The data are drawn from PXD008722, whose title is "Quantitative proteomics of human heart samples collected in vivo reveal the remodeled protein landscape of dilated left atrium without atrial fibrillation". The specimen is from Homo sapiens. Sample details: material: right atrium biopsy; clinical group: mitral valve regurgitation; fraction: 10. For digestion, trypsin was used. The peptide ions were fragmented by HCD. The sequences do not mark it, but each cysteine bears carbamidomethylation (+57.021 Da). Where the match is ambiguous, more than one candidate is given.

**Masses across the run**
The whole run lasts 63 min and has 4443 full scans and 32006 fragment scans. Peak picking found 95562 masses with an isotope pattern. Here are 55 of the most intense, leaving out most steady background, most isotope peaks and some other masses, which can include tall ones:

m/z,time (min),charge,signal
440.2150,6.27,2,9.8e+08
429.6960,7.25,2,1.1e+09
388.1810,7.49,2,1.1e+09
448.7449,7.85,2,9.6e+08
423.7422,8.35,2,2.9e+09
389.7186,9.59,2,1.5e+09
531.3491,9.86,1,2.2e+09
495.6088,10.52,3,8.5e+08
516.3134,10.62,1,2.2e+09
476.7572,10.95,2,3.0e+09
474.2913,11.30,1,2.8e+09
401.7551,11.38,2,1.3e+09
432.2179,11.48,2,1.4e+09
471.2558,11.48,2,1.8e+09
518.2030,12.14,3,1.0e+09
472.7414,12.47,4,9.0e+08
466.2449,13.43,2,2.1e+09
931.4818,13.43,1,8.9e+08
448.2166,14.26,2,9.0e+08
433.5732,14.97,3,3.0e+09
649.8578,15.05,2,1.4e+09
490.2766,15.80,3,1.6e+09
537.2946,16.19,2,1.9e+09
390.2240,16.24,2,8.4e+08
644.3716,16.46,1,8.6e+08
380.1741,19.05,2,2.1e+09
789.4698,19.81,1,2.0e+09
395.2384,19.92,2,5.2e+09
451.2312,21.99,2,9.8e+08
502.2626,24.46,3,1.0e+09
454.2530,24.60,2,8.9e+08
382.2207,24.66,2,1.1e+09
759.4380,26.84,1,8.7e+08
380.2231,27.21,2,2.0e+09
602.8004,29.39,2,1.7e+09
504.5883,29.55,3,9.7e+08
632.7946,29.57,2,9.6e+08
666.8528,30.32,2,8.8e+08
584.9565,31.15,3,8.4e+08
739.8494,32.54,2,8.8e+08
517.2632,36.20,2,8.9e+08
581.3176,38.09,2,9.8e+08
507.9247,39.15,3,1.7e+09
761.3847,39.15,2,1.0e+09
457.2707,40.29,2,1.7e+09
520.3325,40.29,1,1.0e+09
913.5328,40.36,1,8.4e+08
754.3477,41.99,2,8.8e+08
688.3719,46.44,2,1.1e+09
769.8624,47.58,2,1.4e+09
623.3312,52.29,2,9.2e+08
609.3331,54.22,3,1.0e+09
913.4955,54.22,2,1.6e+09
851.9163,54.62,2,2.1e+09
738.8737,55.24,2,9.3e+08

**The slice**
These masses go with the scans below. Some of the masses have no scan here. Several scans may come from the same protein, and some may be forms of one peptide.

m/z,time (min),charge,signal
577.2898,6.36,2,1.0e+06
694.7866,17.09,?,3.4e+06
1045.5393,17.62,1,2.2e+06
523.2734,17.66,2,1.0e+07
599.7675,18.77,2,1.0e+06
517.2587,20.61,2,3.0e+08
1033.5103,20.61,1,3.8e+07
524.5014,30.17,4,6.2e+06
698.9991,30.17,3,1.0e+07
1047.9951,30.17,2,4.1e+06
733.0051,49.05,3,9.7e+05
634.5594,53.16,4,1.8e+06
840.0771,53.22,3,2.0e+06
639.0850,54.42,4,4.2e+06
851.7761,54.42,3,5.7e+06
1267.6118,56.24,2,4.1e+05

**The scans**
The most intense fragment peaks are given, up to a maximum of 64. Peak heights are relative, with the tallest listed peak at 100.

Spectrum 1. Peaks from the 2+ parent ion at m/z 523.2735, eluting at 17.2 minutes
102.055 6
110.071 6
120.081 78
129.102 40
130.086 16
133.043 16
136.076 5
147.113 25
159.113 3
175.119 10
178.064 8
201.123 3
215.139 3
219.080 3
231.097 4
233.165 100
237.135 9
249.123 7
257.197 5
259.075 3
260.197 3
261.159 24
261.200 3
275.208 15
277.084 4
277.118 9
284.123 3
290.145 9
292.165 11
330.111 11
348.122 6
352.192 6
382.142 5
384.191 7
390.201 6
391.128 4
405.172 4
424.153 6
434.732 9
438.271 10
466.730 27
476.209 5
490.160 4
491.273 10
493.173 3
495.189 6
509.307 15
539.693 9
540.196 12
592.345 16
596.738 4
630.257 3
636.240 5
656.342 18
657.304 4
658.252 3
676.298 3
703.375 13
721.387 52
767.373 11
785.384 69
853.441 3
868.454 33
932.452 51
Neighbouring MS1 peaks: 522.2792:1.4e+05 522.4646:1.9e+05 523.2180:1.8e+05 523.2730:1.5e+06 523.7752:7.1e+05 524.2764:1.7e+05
Peaks accounted for: y1 +K 147.113, y2 +K 275.208, y3 +Y 438.271, y4 +A 509.307, y5 +M[Oxidation] 656.342, y6 +E 785.384, y7 +F 932.452, y7 2+ 466.730, b2 +LF 261.159, b3 +E 390.201, y1-H2O 129.102, y1-NH3 130.086, y2-H2O 257.197, y5-CH4SO 592.345, y6-CH4SO 721.387, y6-H2O 767.373, y6-H2O 2+ 384.191, y7-CH4SO 868.454, y7-CH4SO 2+ 434.732, a2 233.165, parent-CH4SO 2+ 491.273, internal M[Oxidation]A 219.080, internal FE-CO 249.123, internal EM[Oxidation]-H2O 259.075, internal EM[Oxidation] 277.084, internal FE 277.118, internal YK 292.165, internal EM[Oxidation]A-H2O 330.111, internal EM[Oxidation]A 348.122, internal M[Oxidation]AY 382.142, internal FEM[Oxidation] 424.153, internal FEM[Oxidation]A 495.189, E immonium 102.055, F immonium 120.081, Y immonium 136.076
Likeliest peptide: LFEM[Oxidation]AYKK - firm
From: Stress-70 protein, mitochondrial (HSPA9, P38646)

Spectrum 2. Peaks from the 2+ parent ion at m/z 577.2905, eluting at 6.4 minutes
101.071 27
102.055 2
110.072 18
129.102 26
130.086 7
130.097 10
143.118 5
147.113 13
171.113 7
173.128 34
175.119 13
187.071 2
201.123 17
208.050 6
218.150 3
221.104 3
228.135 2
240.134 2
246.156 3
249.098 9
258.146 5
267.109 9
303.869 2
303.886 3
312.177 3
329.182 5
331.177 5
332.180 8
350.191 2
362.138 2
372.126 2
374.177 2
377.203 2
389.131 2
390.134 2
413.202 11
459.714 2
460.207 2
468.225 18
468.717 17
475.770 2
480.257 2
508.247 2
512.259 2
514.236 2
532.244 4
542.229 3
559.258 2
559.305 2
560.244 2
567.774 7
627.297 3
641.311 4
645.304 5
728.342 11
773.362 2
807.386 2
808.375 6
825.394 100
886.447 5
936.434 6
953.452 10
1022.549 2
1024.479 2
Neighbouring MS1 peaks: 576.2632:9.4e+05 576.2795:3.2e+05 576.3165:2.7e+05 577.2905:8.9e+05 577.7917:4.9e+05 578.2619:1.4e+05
Peaks accounted for: y1 +R 175.119, y2 +H 312.177, y5 +SQN 641.311, y6 +S 728.342, y7 +P 825.394, y7 2+ 413.202, y8 +Q 953.452, b2 +SL 201.123, b3 +Q 329.182, y7-H2O 807.386, y7-NH3 808.375, y8-NH3 936.434, y8-H2O 2+ 468.225, y8-NH3 2+ 468.717, a2 173.128, Q immonium 101.071, H immonium 110.072
Likeliest peptide: SLQPSSQNHR - firm
From: A-kinase anchor protein 11 (AKAP11, Q9UKA4)
Further peaks fit a co-eluting peptide: EHLQHMTEK (2+), giving y1 147.113, b2 267.109, y3 377.203, b4 508.247, y5 645.304, y6 773.362, y7 886.447

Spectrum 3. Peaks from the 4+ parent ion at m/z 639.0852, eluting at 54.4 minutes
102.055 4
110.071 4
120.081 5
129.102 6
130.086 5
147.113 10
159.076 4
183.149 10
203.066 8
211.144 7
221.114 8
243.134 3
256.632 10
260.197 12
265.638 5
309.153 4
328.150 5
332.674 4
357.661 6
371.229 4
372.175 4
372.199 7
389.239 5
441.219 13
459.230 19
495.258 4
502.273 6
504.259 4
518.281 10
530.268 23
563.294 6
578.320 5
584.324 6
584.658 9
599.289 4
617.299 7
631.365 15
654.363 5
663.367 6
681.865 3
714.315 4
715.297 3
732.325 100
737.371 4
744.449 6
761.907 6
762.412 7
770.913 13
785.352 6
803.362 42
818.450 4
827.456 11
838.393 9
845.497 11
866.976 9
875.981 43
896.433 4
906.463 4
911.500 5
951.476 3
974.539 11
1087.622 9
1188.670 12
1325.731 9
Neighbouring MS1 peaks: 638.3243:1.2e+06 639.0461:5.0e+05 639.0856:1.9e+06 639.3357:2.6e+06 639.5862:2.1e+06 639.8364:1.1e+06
Peaks accounted for: y1 +K 147.113, y2 +I 260.197, y3 +E 389.239, y4 +E 518.281, y5 +L 631.365, y6 +L 744.449, y7 +T 845.497, y8 +E 974.539, y9 +L 1087.622, y10 +T 1188.670, y11 +H 1325.731, y11 2+ 663.367, y13 2+ +SQ 770.913, y14 2+ +L 827.456, y15 2+ +P 875.981, y15 3+ 584.324, y16 2+ +A 911.500, b3 +RSQ 372.199, b4 +S 459.230, b5 +A 530.268, b5 2+ 265.638, b6 +S 617.299, b6 2+ 309.153, b7 +D 732.325, b8 +A 803.362, y1-H2O 129.102, y1-NH3 130.086, y3-H2O 371.229, y11-H2O 2+ 654.363, y13-H2O 2+ 761.907, y14-H2O 2+ 818.450, y15-H2O 2+ 866.976, b4-H2O 441.219, b4-H2O 2+ 221.114, b5-H2O 2+ 256.632, b6-H2O 599.289, b7-H2O 714.315, b7-NH3 715.297, b7-H2O 2+ 357.661, b8-H2O 785.352, b17-H2O 2+ 896.433, a5 502.273, internal SA 159.076, internal PL-CO 183.149, internal SD 203.066, internal PL 211.144, internal LE 243.134, internal LEE 372.175, internal PLSQH 563.294, E immonium 102.055, H immonium 110.071, y15 3+ isotope 584.658, y13-H2O 2+ isotope 762.412
Likeliest peptide: RSQSASDAPLSQHTLETLLEEIK - firm
From: a variant or close relative of Coronin-6 (CORO6, Q6QEF8)

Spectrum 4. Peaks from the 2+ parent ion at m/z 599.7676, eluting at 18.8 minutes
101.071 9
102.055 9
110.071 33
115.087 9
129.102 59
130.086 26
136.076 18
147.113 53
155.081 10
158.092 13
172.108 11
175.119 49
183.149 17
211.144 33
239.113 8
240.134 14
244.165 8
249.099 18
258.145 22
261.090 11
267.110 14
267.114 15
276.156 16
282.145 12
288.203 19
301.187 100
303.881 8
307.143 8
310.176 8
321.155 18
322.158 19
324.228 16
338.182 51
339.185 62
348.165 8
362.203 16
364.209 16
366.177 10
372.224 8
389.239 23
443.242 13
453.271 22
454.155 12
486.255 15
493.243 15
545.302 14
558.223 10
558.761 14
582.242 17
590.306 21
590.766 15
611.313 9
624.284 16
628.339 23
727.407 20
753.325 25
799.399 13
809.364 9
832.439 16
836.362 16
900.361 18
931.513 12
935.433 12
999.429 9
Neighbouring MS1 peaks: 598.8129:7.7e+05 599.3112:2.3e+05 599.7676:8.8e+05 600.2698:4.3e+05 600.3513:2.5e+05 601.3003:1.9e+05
Peaks accounted for: y1 +K 147.113, y3 +SQ 362.203, y4 +M 493.243, y5 +M 624.284, y6 +E 753.325, y7 +M[Oxidation] 900.361, y8 +V 999.429, y1-H2O 129.102, y1-NH3 130.086, y2-NH3 258.145, y7-CH4SO 836.362, y8-CH4SO 935.433, b3-NH3 282.145, b5-NH3 558.223, a1 101.071, a2 172.108, parent-H2O 2+ 590.766, E immonium 102.055
Likeliest peptide: QAVM[Oxidation]EMMSQK - firm
From: Prefoldin subunit 5 (PFDN5, Q99471)

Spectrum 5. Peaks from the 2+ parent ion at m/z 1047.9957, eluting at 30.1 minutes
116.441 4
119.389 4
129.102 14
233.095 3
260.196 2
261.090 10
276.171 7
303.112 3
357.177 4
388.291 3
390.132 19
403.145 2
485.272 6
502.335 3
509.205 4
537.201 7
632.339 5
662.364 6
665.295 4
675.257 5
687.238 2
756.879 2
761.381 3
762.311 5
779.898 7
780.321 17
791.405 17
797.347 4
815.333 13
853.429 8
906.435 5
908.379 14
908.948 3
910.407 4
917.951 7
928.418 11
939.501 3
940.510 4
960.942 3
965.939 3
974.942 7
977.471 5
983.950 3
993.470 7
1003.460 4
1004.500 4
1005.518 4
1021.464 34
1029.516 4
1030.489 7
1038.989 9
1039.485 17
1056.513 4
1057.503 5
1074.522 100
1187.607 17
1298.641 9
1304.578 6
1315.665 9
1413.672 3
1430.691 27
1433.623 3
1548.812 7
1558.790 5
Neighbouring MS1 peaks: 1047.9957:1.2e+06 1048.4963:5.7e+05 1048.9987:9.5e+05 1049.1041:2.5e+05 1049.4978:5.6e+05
Peaks accounted for: y2 +LK 260.196, y3 +K 388.291, y4 +N 502.335, y5 +C 662.364, y6 +E 791.405, y7 +D 906.435, y8 +A 977.471, y9 +P 1074.522, y10 +L 1187.607, y11 +Q 1315.665, y12 +D 1430.691, y13 +K 1558.790, y13 2+ 779.898, y14 2+ +F 853.429, y15 2+ +E 917.951, b2 +ME 261.090, b3 +E 390.132, b4 +F 537.201, b5 +K 665.295, b6 +D 780.321, b7 +Q 908.379, b8 +L 1021.464, b11 +PAD 1304.578, b12 +E 1433.623, b16 2+ 974.942, y1-H2O 129.102, y9-H2O 1056.513, y9-NH3 1057.503, y11-NH3 1298.641, y12-NH3 1413.672, y15-H2O 2+ 908.948, b6-H2O 762.311, b8-H2O 1003.460, b16-H2O 2+ 965.939, a2 233.095, a4 509.205, a8 993.470, parent-H2O 2+ 1038.989, parent-NH3 2+ 1039.485, internal FK 276.171, internal DQL 357.177, internal KDQL 485.272, internal PADECN 687.238
Likeliest peptide: MEEFKDQLPADECNKLK - firm
From: Stress-70 protein, mitochondrial (HSPA9, P38646)

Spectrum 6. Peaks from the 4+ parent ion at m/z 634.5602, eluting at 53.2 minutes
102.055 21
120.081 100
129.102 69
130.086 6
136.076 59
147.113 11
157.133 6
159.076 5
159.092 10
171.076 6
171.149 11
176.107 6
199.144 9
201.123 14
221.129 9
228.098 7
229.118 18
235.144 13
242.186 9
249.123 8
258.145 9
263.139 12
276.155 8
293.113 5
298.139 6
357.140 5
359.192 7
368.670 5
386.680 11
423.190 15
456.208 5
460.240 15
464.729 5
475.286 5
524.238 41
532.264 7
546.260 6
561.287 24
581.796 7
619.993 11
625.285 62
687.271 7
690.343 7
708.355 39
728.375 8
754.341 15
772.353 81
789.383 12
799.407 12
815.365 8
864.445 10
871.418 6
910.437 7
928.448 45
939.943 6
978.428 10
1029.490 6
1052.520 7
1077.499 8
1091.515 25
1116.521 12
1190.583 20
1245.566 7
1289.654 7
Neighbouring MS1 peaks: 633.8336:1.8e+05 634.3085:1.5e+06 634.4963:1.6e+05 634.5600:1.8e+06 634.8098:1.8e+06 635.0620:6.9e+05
Peaks accounted for: y1 +K 147.113, y2 +E 276.155, y3 +M[Oxidation] 423.190, y4 +T 524.238, y5 +T 625.285, y6 +F 772.353, y6 2+ 386.680, y7 +V 871.418, y9 +TG 1029.490, y10 +S 1116.521, y11 +E 1245.566, b2 +IK 242.186, b7 728.375, b8 +A 799.407, b9 +E 928.448, b9 2+ 464.729, b10 +Y 1091.515, b10 2+ 546.260, b11 +V 1190.583, b12 +V 1289.654, y1-H2O 129.102, y1-NH3 130.086, y2-H2O 258.145, y3-CH4SO 359.192, y4-CH4SO 460.240, y5-CH4SO 561.287, y6-CH4SO 708.355, y6-H2O 754.341, y8-CH4SO 864.445, y10-CH4SO 1052.520, b9-H2O 910.437, internal TG 159.076, internal VV-CO 171.149, internal VV 199.144, internal VE-CO 201.123, internal FT-CO 221.129, internal VE 229.118, internal YV-CO 235.144, internal FT 249.123, internal YV 263.139, internal EY 293.113, E immonium 102.055, F immonium 120.081, Y immonium 136.076, W immonium 159.092
Likeliest peptide: IKWGDAGAEYVVESTGVFTTM[Oxidation]EK via the M+1 peak - firm
From: Glyceraldehyde-3-phosphate dehydrogenase (GAPDH, P04406)

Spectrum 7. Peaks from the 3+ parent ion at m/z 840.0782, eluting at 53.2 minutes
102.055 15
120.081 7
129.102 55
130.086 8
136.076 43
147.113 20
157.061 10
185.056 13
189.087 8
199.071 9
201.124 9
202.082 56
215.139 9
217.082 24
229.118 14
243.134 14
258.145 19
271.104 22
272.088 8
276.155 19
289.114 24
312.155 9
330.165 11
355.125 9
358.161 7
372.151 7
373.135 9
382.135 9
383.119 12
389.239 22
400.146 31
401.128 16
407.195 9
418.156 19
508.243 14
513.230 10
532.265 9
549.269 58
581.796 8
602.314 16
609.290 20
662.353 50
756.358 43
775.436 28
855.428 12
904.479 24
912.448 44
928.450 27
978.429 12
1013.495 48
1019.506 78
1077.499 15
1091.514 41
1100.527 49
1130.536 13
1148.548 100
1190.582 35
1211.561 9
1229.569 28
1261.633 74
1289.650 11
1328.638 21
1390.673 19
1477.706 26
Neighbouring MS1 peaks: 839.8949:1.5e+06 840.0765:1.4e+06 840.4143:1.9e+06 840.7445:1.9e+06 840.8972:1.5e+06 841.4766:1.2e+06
Peaks accounted for: y1 +K 147.113, y2 +E 276.155, y3 +M 407.195, y4 +T 508.243, y5 +T 609.290, y6 +F 756.358, y7 +V 855.428, y8 +G 912.448, y9 +T 1013.495, y10 +S 1100.527, y11 +E 1229.569, y12 +V 1328.638, b9 928.450, b10 +Y 1091.514, b11 +V 1190.582, b12 +V 1289.650, y1-H2O 129.102, y1-NH3 130.086, y2-H2O 258.145, y11-H2O 1211.561, E immonium 102.055, F immonium 120.081, Y immonium 136.076
Likeliest peptide: IKWGDAGAEYVVESTGVFTTMEK - firm
From: Glyceraldehyde-3-phosphate dehydrogenase (GAPDH, P04406)

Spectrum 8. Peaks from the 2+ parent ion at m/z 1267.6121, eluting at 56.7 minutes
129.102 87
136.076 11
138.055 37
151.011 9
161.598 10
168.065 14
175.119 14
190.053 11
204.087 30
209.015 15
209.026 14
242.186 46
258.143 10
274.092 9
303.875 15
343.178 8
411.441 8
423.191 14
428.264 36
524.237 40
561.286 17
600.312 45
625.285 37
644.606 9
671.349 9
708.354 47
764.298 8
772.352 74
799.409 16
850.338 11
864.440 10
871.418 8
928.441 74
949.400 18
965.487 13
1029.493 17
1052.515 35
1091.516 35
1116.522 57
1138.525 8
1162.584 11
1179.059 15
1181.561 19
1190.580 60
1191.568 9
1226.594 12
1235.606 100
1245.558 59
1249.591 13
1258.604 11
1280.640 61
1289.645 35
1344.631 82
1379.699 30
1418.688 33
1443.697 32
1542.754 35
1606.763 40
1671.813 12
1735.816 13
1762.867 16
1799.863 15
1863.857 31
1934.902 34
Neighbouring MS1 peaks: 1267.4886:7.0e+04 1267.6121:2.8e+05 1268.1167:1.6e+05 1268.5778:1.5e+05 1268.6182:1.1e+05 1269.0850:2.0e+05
Compared with scan 7, the neutral mass is about 16.00 Da heavier. The peaks in common include scan 7's b9, b10, b11 and b12. Moved by the same mass: scan 7's y3 to 423.191, y4 to 524.237, y5 to 625.285, y6 to 772.352, y7 to 871.418.
Peaks accounted for: y3 +M[Oxidation]EK 423.191, y4 +T 524.237, y5 +T 625.285, y6 +F 772.352, y7 +V 871.418, y9 +TG 1029.493, y10 +S 1116.522, y11 +E 1245.558, y12 +V 1344.631, y13 +V 1443.697, y15 +EY 1735.816, y17 +GA 1863.857, y18 +A 1934.902, b2 +IK 242.186, b3 +W 428.264, b5 +GD 600.312, b6 +A 671.349, b8 +GA 799.409, b9 +E 928.441, b10 +Y 1091.516, b11 +V 1190.580, b12 +V 1289.645, b13 +E 1418.688, b15 +ST 1606.763, b17 +GV 1762.867, y1-H2O 129.102, y2-H2O 258.143, y5-CH4SO 561.286, y6-CH4SO 708.354, y8-CH4SO 864.440, y9-CH4SO 965.487, y11-CH4SO 1181.561, y12-CH4SO 1280.640, y13-CH4SO 1379.699, y14-CH4SO 1542.754, y15-CH4SO 1671.813, y17-CH4SO 1799.863, a11 1162.584, parent-CH4SO 2+ 1235.606, parent-H2O 2+ 1258.604, Y immonium 136.076
Likeliest peptide: IKWGDAGAEYVVESTGVFTTM[Oxidation]EK - firm
From: Glyceraldehyde-3-phosphate dehydrogenase (GAPDH, P04406)

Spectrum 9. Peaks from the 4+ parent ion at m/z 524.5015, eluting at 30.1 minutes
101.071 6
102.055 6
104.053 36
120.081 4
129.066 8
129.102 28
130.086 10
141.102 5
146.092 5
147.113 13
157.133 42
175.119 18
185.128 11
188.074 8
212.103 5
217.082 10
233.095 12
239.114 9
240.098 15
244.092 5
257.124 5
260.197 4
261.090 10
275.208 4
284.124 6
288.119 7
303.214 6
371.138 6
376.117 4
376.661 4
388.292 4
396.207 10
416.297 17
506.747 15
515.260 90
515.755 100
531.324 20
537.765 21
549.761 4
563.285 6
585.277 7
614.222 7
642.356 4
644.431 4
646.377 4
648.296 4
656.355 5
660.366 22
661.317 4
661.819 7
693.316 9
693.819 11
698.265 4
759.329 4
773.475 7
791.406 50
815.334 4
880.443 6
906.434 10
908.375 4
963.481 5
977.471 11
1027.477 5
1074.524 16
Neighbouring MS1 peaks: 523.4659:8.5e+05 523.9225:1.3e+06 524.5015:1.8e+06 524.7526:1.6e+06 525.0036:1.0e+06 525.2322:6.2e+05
Same neutral mass as scan 5, at another charge and at about the same time. Recurring here: that scan's b2, b7, y2, y3, y6, y7, y8 and y9.
Peaks accounted for: y1 +K 147.113, y2 +L 260.197, y3 +K 388.292, y6 +ECN 791.406, y6 2+ 396.207, y7 +D 906.434, y8 +A 977.471, y9 +P 1074.524, y9 2+ 537.765, b2 +ME 261.090, b7 908.375, y1-H2O 129.102, y1-NH3 130.086, a2 233.095, internal PAD 284.124, Q immonium 101.071, E immonium 102.055, M immonium 104.053, F immonium 120.081
Likeliest peptide: MEEFKDQLPADECNKLK - firm
From: Stress-70 protein, mitochondrial (HSPA9, P38646)

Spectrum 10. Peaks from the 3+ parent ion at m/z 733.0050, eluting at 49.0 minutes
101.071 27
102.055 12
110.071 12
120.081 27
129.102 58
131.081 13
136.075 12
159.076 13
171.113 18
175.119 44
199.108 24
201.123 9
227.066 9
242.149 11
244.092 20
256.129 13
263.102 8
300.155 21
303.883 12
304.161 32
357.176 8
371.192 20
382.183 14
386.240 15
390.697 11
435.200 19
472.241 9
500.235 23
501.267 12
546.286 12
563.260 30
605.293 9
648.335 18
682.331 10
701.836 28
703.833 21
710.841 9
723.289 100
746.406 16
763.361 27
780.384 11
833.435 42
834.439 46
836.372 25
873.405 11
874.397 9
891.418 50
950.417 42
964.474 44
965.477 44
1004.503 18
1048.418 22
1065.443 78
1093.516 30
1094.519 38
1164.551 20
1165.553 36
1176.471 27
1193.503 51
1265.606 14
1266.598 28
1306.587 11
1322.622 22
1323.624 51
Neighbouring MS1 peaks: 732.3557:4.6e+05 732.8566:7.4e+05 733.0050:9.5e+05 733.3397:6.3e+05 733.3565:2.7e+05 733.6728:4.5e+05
Peaks accounted for: y1 +R 175.119, y2 +E 304.161, y3 +M 435.200, y4 +Q 563.260, y5 +C 723.289, y6 +L 836.372, y7 +N 950.417, y8 +D 1065.443, y9 +Q 1193.503, y10 +L 1306.587, b2 +SA 159.076, b4 +KV 386.240, b5 +D 501.267, b6 +F 648.335, b7 +D 763.361, b7 2+ 382.183, b8 +Q 891.418, b9 +L 1004.503, y8-NH3 1048.418, y9-NH3 1176.471, b8-H2O 873.405, b8-NH3 874.397, a2 131.081, internal QL 242.149, internal DQ 244.092, internal DF 263.102, internal DQL 357.176, Q immonium 101.071, E immonium 102.055, F immonium 120.081
Likeliest peptide: SAKVDFDQLQDNLCQMER - firm
From: FH1/FH2 domain-containing protein 3 (FHOD3, Q2V2M9)

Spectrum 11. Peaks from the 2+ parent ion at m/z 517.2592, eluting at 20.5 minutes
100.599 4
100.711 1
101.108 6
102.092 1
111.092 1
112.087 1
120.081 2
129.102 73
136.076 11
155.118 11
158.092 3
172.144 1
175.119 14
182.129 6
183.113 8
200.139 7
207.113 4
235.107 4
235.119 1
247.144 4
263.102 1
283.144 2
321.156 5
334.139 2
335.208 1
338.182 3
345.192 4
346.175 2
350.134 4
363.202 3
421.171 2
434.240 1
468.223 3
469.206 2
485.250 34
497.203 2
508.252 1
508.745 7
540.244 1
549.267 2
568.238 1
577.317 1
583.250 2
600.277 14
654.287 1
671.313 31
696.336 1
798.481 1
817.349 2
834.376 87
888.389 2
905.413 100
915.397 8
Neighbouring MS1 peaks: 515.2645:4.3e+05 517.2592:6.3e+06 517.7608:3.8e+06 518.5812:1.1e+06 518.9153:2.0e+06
Peaks accounted for: y1 +R 175.119, y2 +Y 338.182, y3 +F 485.250, y4 +D 600.277, y5 +A 671.313, y6 +Y 834.376, y7 +A 905.413, b2 +KA 200.139, b3 +Y 363.202, b4 +A 434.240, b5 +D 549.267, b6 +F 696.336, y1-NH3 158.092, y2-NH3 321.156, y3-NH3 468.223, y4-NH3 583.250, y5-NH3 654.287, y6-NH3 817.349, y7-NH3 888.389, b2-H2O 182.129, b2-NH3 183.113, b3-H2O 345.192, b3-NH3 346.175, a1 101.108, a2 172.144, a3 335.208, parent-H2O 2+ 508.252, parent-NH3 2+ 508.745, internal AY-CO 207.113, internal AY 235.107, internal DF 263.102, internal ADF 334.139, internal YAD 350.134, internal AYAD 421.171, internal YADF 497.203, R-NH3 immonium 112.087, F immonium 120.081, Y immonium 136.076
Likeliest peptide: KAYADFYR - firm
From: Cytochrome c oxidase subunit 6C (COX6C, P09669)

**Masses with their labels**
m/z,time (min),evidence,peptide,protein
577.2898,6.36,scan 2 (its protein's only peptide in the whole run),SLQPSSQNHR,AKAP11 (rests on one peptide)
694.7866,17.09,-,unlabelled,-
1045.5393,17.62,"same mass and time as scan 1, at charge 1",LFEM[Oxidation]AYKK,HSPA9
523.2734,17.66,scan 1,LFEM[Oxidation]AYKK,HSPA9
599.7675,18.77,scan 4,QAVM[Oxidation]EMMSQK,PFDN5
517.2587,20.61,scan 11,KAYADFYR,COX6C
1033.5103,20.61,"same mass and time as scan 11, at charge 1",KAYADFYR,COX6C
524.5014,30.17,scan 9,MEEFKDQLPADECNKLK,HSPA9
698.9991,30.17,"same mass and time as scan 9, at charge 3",MEEFKDQLPADECNKLK,HSPA9
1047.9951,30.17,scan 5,MEEFKDQLPADECNKLK,HSPA9
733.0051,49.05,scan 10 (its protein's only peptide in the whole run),SAKVDFDQLQDNLCQMER,FHOD3 (rests on one peptide)
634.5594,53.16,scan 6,IKWGDAGAEYVVESTGVFTTM[Oxidation]EK via the M+1 peak,GAPDH
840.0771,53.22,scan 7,IKWGDAGAEYVVESTGVFTTMEK,GAPDH
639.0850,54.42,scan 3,RSQSASDAPLSQHTLETLLEEIK,a variant or close relative of CORO6
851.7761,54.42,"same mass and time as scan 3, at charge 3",RSQSASDAPLSQHTLETLLEEIK,a variant or close relative of CORO6
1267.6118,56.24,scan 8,IKWGDAGAEYVVESTGVFTTM[Oxidation]EK,GAPDH

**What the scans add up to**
- Scans 1, 5 and 9: 2 peptides of Stress-70 protein, mitochondrial (HSPA9, P38646). These scans cover residues 596-612 and 647-654 of its 679 residues.